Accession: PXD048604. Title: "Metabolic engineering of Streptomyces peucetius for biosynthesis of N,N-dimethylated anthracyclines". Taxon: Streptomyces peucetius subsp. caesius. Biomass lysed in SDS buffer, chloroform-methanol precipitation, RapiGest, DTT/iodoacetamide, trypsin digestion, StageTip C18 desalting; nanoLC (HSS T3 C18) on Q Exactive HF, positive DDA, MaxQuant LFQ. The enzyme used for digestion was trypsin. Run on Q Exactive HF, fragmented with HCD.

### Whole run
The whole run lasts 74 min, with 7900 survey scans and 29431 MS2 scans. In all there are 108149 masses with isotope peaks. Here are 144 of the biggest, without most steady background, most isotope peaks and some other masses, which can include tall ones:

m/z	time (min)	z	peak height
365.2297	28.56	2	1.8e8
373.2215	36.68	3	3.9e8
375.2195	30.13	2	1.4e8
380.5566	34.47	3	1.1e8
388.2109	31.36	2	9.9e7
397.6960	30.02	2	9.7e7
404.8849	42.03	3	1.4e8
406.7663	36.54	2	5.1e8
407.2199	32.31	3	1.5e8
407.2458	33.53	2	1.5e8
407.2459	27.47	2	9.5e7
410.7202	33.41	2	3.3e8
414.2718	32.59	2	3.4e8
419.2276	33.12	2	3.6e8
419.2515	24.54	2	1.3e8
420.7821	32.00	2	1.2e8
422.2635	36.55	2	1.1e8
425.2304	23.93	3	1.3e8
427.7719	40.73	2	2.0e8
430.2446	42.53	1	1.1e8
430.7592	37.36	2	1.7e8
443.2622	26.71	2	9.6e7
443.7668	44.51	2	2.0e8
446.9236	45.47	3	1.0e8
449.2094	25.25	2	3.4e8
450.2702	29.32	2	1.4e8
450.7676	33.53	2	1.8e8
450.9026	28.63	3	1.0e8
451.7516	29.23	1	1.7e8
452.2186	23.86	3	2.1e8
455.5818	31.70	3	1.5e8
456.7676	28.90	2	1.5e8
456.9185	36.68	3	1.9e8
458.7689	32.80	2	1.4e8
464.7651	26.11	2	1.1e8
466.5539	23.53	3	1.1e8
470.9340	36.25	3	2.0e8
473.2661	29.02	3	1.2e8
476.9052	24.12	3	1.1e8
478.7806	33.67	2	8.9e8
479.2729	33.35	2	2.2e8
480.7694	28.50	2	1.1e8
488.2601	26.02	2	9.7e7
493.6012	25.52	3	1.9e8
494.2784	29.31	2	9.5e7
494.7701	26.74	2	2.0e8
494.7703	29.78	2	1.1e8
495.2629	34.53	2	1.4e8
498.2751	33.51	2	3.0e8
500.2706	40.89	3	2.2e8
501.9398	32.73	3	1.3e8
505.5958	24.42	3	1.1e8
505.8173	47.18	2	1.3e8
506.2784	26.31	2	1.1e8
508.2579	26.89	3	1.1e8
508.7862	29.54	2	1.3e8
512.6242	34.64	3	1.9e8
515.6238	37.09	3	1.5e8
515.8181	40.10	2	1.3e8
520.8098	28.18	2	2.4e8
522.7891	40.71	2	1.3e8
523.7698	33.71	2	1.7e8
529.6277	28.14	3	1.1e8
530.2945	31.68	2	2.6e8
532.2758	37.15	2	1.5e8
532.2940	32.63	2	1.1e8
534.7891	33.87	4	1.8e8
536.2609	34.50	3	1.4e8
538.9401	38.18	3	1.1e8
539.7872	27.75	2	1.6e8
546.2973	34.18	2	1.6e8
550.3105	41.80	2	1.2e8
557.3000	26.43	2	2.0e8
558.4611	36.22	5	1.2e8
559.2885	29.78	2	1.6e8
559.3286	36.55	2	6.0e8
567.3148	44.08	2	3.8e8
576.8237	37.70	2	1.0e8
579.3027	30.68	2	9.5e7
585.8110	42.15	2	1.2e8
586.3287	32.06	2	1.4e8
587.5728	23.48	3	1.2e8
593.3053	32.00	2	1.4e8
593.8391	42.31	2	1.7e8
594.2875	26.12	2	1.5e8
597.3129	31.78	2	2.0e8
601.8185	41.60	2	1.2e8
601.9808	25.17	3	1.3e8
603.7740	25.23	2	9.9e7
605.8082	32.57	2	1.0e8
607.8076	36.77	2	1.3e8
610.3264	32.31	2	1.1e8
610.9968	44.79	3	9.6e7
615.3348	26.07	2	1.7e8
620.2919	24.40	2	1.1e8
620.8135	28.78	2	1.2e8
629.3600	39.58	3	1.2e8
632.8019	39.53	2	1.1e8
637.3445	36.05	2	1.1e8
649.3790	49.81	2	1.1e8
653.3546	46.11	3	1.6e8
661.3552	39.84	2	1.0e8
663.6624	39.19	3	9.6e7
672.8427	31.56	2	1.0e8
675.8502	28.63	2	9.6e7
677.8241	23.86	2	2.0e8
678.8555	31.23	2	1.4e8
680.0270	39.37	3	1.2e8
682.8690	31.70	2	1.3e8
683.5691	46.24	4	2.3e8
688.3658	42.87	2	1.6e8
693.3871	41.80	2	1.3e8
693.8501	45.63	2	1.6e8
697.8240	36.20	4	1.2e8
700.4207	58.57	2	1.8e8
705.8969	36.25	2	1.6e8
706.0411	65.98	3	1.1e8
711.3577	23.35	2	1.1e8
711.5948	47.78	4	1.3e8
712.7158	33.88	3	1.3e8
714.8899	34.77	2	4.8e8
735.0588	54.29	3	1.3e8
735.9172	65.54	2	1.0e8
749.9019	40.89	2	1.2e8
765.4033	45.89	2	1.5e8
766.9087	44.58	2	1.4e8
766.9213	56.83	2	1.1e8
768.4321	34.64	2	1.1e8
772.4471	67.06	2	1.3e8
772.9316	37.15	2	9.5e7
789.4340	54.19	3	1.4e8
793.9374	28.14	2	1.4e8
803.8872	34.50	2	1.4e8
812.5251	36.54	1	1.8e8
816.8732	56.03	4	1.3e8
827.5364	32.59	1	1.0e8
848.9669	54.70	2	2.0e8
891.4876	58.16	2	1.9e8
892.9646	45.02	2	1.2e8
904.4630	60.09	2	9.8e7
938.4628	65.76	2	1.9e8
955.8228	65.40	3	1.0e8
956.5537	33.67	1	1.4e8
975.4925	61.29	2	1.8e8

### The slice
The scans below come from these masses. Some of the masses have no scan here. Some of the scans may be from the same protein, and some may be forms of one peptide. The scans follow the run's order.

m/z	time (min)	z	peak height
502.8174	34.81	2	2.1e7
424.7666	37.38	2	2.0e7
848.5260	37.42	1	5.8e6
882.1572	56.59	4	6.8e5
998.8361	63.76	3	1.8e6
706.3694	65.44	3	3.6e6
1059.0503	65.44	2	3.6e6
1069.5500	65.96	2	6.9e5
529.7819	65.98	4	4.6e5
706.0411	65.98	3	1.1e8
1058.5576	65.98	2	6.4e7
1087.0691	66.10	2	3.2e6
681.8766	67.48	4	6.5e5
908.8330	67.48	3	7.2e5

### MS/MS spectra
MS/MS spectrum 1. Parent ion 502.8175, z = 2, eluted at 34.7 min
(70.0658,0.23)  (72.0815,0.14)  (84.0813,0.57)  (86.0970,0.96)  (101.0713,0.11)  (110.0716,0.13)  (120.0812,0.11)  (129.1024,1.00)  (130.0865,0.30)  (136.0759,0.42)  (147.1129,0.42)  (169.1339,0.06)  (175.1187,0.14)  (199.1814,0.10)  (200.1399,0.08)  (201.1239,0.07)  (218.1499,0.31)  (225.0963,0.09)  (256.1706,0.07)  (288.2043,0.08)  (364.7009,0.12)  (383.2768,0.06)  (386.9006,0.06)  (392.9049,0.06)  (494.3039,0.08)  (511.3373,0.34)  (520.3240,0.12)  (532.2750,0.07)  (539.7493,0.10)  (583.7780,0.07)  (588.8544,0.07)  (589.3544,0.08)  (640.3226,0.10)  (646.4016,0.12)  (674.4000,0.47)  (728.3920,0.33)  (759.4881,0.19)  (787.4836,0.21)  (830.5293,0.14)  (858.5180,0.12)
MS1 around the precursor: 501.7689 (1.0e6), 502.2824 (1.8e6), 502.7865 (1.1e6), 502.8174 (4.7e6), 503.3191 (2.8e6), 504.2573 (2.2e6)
Assignments:
147.1129	y1
218.1499	y2
494.3039	y4
383.2768	b3
511.3373	b4
256.1706	b4++
674.4000	b5
787.4836	b6
858.5180	b7
129.1024	y1-H2O
130.0865	y1-NH3
200.1399	y2-H2O
201.1239	y2-NH3
646.4016	a5
759.4881	a6
830.5293	a7
84.0813	immonium K-NH3
86.0970	immonium L/I
101.0713	immonium Q
136.0759	immonium Y
What it could be:
  RLLQYLAK (prob. 99%)
Protein: Small ribosomal subunit protein uS15 (rpsO, A0ABY6ICN3)

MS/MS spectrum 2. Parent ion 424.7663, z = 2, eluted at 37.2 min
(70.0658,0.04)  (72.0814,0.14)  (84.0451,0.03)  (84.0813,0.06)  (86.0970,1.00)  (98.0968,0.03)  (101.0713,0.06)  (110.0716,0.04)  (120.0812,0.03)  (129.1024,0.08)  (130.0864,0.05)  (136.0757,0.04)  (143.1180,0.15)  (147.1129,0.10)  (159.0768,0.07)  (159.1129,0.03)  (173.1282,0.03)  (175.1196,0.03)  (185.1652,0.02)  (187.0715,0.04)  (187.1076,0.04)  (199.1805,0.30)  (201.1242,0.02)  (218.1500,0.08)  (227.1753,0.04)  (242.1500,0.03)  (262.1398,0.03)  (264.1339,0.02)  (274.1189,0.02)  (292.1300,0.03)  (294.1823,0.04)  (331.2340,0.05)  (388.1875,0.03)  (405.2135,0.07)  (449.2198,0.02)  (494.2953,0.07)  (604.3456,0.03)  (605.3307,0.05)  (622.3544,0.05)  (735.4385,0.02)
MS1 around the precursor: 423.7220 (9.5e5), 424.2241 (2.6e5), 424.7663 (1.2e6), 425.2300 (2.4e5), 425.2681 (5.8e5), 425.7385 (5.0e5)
Compared with scan 1, this peptide measures about 156.10 Da lighter. Recurring here: scan 1's y1, y2 and y4. Shifted by that mass: scan 1's b3 to 227.1753 (b2 here).
Assignments:
147.1129	y1
218.1500	y2
331.2340	y3
494.2953	y4
622.3544	y5
735.4385	y6
227.1753	b2
129.1024	y1-H2O
130.0864	y1-NH3
201.1242	y2-NH3
605.3307	y5-NH3
199.1805	a2
242.1500	LQ internal
264.1339	QY-CO internal
292.1300	QY internal
405.2135	LQY internal
84.0451	immonium Q-NH3
84.0813	immonium K-NH3
86.0970	immonium L/I
101.0713	immonium Q
136.0757	immonium Y
What it could be:
  LLQYLAK (prob. 99%)
Protein: Small ribosomal subunit protein uS15 (rpsO, A0ABY6ICN3)

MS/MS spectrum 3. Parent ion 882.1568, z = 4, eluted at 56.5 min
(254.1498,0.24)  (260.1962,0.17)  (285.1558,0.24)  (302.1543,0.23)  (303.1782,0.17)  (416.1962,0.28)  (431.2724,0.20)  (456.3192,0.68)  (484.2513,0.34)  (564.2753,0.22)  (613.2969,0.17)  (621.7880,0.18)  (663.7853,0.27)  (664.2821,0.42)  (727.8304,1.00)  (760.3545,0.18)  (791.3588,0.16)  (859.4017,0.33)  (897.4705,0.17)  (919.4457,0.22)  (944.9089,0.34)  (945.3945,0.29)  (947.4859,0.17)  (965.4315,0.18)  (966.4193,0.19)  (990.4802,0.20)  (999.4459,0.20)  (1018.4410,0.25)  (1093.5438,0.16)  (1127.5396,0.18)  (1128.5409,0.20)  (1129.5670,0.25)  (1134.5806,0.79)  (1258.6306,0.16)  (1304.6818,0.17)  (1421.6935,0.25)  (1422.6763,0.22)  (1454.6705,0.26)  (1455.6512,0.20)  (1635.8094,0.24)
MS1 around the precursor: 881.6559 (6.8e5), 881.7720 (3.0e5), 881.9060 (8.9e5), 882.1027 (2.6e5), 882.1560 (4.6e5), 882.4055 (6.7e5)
Assignments: none
What it could be: unassigned

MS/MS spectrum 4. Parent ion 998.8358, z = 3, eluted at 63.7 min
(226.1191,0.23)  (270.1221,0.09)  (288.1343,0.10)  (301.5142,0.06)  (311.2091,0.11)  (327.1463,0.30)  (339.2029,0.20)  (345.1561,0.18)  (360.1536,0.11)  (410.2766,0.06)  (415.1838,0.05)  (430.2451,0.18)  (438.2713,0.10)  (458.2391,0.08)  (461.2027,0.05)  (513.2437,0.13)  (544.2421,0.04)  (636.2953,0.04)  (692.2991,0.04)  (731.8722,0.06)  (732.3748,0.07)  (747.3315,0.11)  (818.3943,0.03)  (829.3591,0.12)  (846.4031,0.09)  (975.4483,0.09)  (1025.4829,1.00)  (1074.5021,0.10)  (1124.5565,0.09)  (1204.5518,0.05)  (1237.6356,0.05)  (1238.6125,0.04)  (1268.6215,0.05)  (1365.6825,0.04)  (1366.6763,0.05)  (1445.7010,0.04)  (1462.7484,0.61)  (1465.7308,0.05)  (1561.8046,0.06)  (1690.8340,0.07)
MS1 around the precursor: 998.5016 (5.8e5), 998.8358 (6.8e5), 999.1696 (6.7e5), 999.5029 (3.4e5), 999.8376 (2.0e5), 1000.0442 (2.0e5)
Assignments:
692.2991	y5
829.3591	y6
415.1838	y6++
1025.4829	y8
513.2437	y8++
1124.5565	y9
1237.6356	y10
1365.6825	y12
1462.7484	y13
731.8722	y13++
1561.8046	y14
1690.8340	y15
1268.6215	y23++
288.1343	b2
345.1561	b3
458.2391	b4
1204.5518	b11
1445.7010	y13-NH3
270.1221	b2-H2O
327.1463	b3-H2O
430.2451	a4
226.1191	PGA internal
339.2029	PGAL internal
360.1536	PFD internal
438.2713	PGALV internal
461.2027	PFDT internal
732.3748	y13++ isotope
1366.6763	y12 isotope
What it could be:
  WTGLPFDTTGQVEVPGALVPVHC[Carbamidomethyl]EVER with an M+1 precursor (prob. 99%)

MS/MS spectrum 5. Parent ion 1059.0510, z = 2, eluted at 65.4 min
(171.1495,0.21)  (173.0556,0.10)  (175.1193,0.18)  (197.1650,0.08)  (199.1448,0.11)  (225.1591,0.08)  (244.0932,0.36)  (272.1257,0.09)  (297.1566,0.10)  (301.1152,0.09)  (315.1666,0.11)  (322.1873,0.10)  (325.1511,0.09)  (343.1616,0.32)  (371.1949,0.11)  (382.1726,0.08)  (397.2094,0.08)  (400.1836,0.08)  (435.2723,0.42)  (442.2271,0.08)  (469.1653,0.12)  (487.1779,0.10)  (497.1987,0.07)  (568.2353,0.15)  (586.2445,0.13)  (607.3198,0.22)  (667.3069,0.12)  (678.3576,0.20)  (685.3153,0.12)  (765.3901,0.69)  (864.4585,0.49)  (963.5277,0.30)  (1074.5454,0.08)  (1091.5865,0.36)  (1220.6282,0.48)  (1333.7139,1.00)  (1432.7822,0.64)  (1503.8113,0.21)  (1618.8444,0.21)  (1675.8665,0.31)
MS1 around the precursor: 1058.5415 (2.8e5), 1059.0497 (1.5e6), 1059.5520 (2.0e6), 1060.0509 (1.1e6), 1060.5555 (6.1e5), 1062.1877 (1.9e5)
Assignments:
175.1193	y1
322.1873	y2
435.2723	y3
607.3198	y5
678.3576	y6
765.3901	y7
864.4585	y8
963.5277	y9
1091.5865	y10
1220.6282	y11
1333.7139	y12
1432.7822	y13
1503.8113	y14
1618.8444	y15
1675.8665	y16
199.1448	b2
371.1949	b4
442.2271	b5
685.3153	b8
667.3069	b8-H2O
171.1495	a2
173.0556	DG internal
244.0932	DGA internal
272.1257	VDG internal
301.1152	DGAG internal
315.1666	VSAG internal
343.1616	VDGA internal
What it could be:
  VVDGAGN[Deamidated]AVLEQVVSAGDIFR (prob. 99%)

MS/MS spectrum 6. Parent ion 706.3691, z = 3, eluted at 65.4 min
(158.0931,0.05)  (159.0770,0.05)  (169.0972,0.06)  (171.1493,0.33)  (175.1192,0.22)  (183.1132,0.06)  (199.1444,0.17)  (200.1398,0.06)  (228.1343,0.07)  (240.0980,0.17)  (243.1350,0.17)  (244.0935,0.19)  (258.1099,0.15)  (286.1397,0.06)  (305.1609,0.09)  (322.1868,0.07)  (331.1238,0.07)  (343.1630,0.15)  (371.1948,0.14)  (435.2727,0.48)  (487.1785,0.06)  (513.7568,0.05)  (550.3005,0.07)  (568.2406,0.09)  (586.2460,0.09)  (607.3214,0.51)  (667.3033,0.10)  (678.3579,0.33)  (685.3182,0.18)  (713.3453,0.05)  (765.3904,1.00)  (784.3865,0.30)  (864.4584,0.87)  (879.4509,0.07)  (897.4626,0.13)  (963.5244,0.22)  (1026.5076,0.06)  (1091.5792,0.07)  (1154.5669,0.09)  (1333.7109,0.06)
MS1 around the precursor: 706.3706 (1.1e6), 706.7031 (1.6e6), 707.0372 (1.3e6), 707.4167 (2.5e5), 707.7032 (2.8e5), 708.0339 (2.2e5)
The same neutral mass as scan 5, at another charge and at about the same time. Shared peaks include scan 5's y3, y5, y6, y7, y8, y9, y10 and y12.
Assignments:
175.1192	y1
322.1868	y2
435.2727	y3
550.3005	y4
607.3214	y5
678.3579	y6
765.3904	y7
864.4584	y8
963.5244	y9
1091.5792	y10
1333.7109	y12
199.1444	b2
371.1948	b4
685.3182	b8
784.3865	b9
897.4626	b10
1026.5076	b11
1154.5669	b12
158.0931	y1-NH3
305.1609	y2-NH3
667.3033	b8-H2O
879.4509	b10-H2O
171.1493	a2
159.0770	SA internal
200.1398	QV-CO internal
228.1343	QV internal
240.0980	EQ-H2O internal
243.1350	LE internal
244.0935	DGA internal
258.1099	EQ internal
286.1397	N[Deamidated]AV internal
331.1238	SAGD internal
343.1630	VDGA internal
What it could be:
  VVDGAGN[Deamidated]AVLEQVVSAGDIFR (prob. 90%)

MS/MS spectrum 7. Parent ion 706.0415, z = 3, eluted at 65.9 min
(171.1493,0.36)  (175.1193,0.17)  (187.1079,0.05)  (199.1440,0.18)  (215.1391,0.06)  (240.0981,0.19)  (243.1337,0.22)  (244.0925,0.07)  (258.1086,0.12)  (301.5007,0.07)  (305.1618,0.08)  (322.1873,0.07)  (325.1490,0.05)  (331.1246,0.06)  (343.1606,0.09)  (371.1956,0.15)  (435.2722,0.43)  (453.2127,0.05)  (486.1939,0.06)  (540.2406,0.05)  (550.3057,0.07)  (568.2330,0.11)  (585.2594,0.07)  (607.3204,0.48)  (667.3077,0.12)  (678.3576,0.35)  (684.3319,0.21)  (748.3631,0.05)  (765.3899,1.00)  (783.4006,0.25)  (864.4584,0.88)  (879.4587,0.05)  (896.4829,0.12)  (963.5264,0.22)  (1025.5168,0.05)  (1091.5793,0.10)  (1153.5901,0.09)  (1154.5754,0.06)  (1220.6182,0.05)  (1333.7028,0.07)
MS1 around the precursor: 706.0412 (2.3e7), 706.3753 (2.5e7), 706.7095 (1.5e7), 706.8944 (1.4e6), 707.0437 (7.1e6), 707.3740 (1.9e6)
Relative to scan 6, the neutral mass is about 0.98 Da lighter. The peaks in common include that scan's y3, y5, y6, y7, y8, y9, y10 and y12. Shifted by that mass: that scan's b8 to 684.3319, b9 to 783.4006, b10 to 896.4829, b12 to 1153.5901.
Assignments:
175.1193	y1
322.1873	y2
435.2722	y3
607.3204	y5
678.3576	y6
765.3899	y7
864.4584	y8
963.5264	y9
1091.5793	y10
1220.6182	y11
1333.7028	y12
199.1440	b2
371.1956	b4
684.3319	b8
783.4006	b9
896.4829	b10
1153.5901	b12
305.1618	y2-NH3
748.3631	y7-NH3
667.3077	b8-NH3
879.4587	b10-NH3
171.1493	a2
187.1079	VS internal
215.1391	LE-CO internal
240.0981	EQ-H2O internal
243.1337	LE internal
244.0925	DGA internal
258.1086	EQ internal
331.1246	SAGD internal
343.1606	VDGA internal
What it could be:
  VVDGAGNAVLEQVVSAGDIFR (prob. 99%)

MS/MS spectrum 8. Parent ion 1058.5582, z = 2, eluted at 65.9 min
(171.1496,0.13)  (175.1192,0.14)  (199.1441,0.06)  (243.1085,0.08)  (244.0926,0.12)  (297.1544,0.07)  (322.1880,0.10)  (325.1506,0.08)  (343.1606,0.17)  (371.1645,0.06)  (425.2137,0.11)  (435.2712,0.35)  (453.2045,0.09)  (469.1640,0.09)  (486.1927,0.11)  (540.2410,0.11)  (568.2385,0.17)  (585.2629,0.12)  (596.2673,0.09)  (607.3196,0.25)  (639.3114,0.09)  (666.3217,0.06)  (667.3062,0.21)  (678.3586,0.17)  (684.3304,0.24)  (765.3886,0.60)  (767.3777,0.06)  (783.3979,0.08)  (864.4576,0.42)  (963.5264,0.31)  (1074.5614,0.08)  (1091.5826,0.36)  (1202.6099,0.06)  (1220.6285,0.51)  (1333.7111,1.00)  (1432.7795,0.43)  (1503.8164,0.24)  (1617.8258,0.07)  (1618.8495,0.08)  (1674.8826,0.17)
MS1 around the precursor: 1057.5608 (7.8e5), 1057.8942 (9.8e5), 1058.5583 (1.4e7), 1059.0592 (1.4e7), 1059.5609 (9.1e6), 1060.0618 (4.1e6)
The same neutral mass as scan 7, at another charge and at about the same time. Shared peaks include that scan's y5, y6, y7, y8, y9, y10, y11 and y12.
Assignments:
175.1192	y1
322.1880	y2
435.2712	y3
607.3196	y5
678.3586	y6
765.3886	y7
864.4576	y8
963.5264	y9
1091.5826	y10
1220.6285	y11
1333.7111	y12
1432.7795	y13
1503.8164	y14
1674.8826	y16
199.1441	b2
684.3304	b8
783.3979	b9
1074.5614	y10-NH3
1202.6099	y11-H2O
596.2673	b7-NH3
666.3217	b8-H2O
667.3062	b8-NH3
171.1496	a2
243.1085	AGN internal
244.0926	DGA internal
343.1606	VDGA internal
What it could be:
  VVDGAGNAVLEQVVSAGDIFR (prob. 99%)

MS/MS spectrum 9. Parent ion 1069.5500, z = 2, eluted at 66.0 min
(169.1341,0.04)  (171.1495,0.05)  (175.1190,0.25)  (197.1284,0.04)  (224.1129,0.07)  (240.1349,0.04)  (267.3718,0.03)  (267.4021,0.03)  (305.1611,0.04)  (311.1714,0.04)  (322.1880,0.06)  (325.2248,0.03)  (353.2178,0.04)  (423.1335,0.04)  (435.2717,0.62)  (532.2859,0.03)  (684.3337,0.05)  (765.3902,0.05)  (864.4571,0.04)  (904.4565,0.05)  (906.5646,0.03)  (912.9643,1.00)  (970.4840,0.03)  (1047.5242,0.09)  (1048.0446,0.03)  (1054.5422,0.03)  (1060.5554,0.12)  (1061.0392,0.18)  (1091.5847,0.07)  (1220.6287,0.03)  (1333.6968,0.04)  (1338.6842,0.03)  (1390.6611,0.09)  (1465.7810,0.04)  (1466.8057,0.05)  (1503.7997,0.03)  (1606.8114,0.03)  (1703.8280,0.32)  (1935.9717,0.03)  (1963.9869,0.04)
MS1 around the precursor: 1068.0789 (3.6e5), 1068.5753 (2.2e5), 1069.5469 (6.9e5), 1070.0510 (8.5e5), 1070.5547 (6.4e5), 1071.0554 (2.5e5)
Assignments: none
What it could be: no confident match

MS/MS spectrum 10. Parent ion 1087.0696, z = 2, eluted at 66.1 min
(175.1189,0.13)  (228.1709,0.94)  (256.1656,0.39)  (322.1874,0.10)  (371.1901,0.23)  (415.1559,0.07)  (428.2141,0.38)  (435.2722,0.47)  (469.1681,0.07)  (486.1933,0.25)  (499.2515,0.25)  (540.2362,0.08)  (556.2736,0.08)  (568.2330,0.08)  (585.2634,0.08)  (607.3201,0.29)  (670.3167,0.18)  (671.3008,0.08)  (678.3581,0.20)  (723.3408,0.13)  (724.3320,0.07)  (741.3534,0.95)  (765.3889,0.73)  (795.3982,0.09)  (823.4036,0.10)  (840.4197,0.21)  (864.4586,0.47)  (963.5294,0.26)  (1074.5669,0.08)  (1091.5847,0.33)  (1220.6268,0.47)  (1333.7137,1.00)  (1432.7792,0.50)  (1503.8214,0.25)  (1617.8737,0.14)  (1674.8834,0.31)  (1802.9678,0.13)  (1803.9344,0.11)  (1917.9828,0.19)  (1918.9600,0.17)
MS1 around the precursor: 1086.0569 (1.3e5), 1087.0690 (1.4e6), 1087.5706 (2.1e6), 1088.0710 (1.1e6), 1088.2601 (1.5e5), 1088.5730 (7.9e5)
Assignments:
175.1189	y1
322.1874	y2
435.2722	y3
607.3201	y5
678.3581	y6
765.3889	y7
864.4586	y8
963.5294	y9
1091.5847	y10
1220.6268	y11
1333.7137	y12
1432.7792	y13
1503.8214	y14
1617.8737	y15
1674.8834	y16
1917.9828	y19
256.1656	b2
371.1901	b3
428.2141	b4
499.2515	b5
556.2736	b6
670.3167	b7
741.3534	b8
840.4197	b9
1074.5669	y10-NH3
723.3408	b8-H2O
724.3320	b8-NH3
228.1709	a2
What it could be:
  [Carbamidomethyl]-VVDGAGNAVLEQVVSAGDIFR (prob. 45%)

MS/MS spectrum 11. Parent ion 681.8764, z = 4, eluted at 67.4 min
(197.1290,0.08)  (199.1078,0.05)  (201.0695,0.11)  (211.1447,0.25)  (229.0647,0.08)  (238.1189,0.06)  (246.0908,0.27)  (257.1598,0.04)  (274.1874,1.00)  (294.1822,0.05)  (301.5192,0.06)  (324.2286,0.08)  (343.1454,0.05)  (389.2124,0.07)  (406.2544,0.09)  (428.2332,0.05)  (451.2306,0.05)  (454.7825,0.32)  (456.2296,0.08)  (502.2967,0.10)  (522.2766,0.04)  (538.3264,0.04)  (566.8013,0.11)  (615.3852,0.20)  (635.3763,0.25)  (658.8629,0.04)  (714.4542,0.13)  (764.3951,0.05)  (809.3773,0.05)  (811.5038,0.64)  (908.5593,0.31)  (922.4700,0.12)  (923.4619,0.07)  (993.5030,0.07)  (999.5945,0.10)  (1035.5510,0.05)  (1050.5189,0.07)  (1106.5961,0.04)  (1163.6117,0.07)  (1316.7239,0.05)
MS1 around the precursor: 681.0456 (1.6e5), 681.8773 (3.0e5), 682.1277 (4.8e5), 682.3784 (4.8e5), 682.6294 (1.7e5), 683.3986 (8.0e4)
Assignments:
274.1874	y2
389.2124	y3
502.2967	y4
615.3852	y5
714.4542	y6
811.5038	y7
406.2544	y7++
908.5593	y8
454.7825	y8++
246.0908	b2
343.1454	b3
456.2296	b4
257.1598	y2-NH3
229.0647	b2-NH3
428.2332	a4
197.1290	PV internal
199.1078	PT internal
211.1447	PI internal
294.1822	PPV internal
324.2286	PII internal
451.2306	ELAH internal
538.3264	PVLLD internal
635.3763	PPVLLD internal
What it could be:
  MNPIISAAELAHELAGPTPPVLLDVR (prob. 90%)

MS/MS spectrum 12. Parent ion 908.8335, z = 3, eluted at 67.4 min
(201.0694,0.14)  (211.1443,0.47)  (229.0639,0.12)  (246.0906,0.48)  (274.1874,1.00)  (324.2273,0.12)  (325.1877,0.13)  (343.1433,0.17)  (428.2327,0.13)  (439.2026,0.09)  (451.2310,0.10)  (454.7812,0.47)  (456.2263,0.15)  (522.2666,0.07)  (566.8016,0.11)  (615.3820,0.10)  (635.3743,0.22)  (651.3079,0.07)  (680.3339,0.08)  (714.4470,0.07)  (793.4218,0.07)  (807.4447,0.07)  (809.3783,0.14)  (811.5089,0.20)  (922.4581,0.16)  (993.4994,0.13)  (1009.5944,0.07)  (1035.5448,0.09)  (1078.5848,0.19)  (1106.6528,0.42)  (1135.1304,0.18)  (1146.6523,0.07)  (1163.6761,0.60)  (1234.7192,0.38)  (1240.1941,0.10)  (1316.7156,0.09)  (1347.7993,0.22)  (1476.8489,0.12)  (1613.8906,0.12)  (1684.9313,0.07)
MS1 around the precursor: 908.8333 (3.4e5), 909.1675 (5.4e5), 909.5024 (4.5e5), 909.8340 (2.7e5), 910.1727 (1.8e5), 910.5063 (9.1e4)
The same neutral mass as scan 11, at another charge and at about the same time. Recurring here: scan 11's b2, b3, b4, y2, y5, y6, y7 and y8++.
Assignments:
274.1874	y2
615.3820	y5
714.4470	y6
811.5089	y7
454.7812	y8++
1009.5944	y9
1106.6528	y10
1163.6761	y11
1234.7192	y12
1347.7993	y13
1476.8489	y14
1613.8906	y15
807.4447	y15++
1684.9313	y16
1078.5848	y21++
1135.1304	y22++
1240.1941	y24++
246.0906	b2
343.1433	b3
456.2263	b4
1146.6523	y11-NH3
229.0639	b2-NH3
439.2026	b4-NH3
680.3339	b13-H2O++
428.2327	a4
211.1443	PI internal
324.2273	PII internal
325.1877	NPI internal
451.2310	ELAH internal
635.3743	PPVLLD internal
What it could be:
  MNPIISAAELAHELAGPTPPVLLDVR (prob. 99%)

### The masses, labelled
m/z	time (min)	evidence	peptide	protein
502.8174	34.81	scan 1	RLLQYLAK	rpsO
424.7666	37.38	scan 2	LLQYLAK	rpsO
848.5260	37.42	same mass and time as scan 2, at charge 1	LLQYLAK	rpsO
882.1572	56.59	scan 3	unassigned	-
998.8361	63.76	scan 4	WTGLPFDTTGQVEVPGALVPVHC[Carbamidomethyl]EVER with an M+1 precursor	-
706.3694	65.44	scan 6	VVDGAGN[Deamidated]AVLEQVVSAGDIFR	-
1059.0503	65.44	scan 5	VVDGAGN[Deamidated]AVLEQVVSAGDIFR	-
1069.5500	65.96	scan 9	unassigned	-
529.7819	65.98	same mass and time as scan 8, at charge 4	VVDGAGNAVLEQVVSAGDIFR	-
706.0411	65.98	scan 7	VVDGAGNAVLEQVVSAGDIFR	-
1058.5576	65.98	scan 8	VVDGAGNAVLEQVVSAGDIFR	-
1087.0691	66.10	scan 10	[Carbamidomethyl]-VVDGAGNAVLEQVVSAGDIFR (only a guess)	-
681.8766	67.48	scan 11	MNPIISAAELAHELAGPTPPVLLDVR	-
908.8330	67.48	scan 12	MNPIISAAELAHELAGPTPPVLLDVR	-

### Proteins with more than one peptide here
- Scans 1 and 2: 2 peptides of Small ribosomal subunit protein uS15 (rpsO, A0ABY6ICN3). These scans cover residues 65-72 of its 95 residues.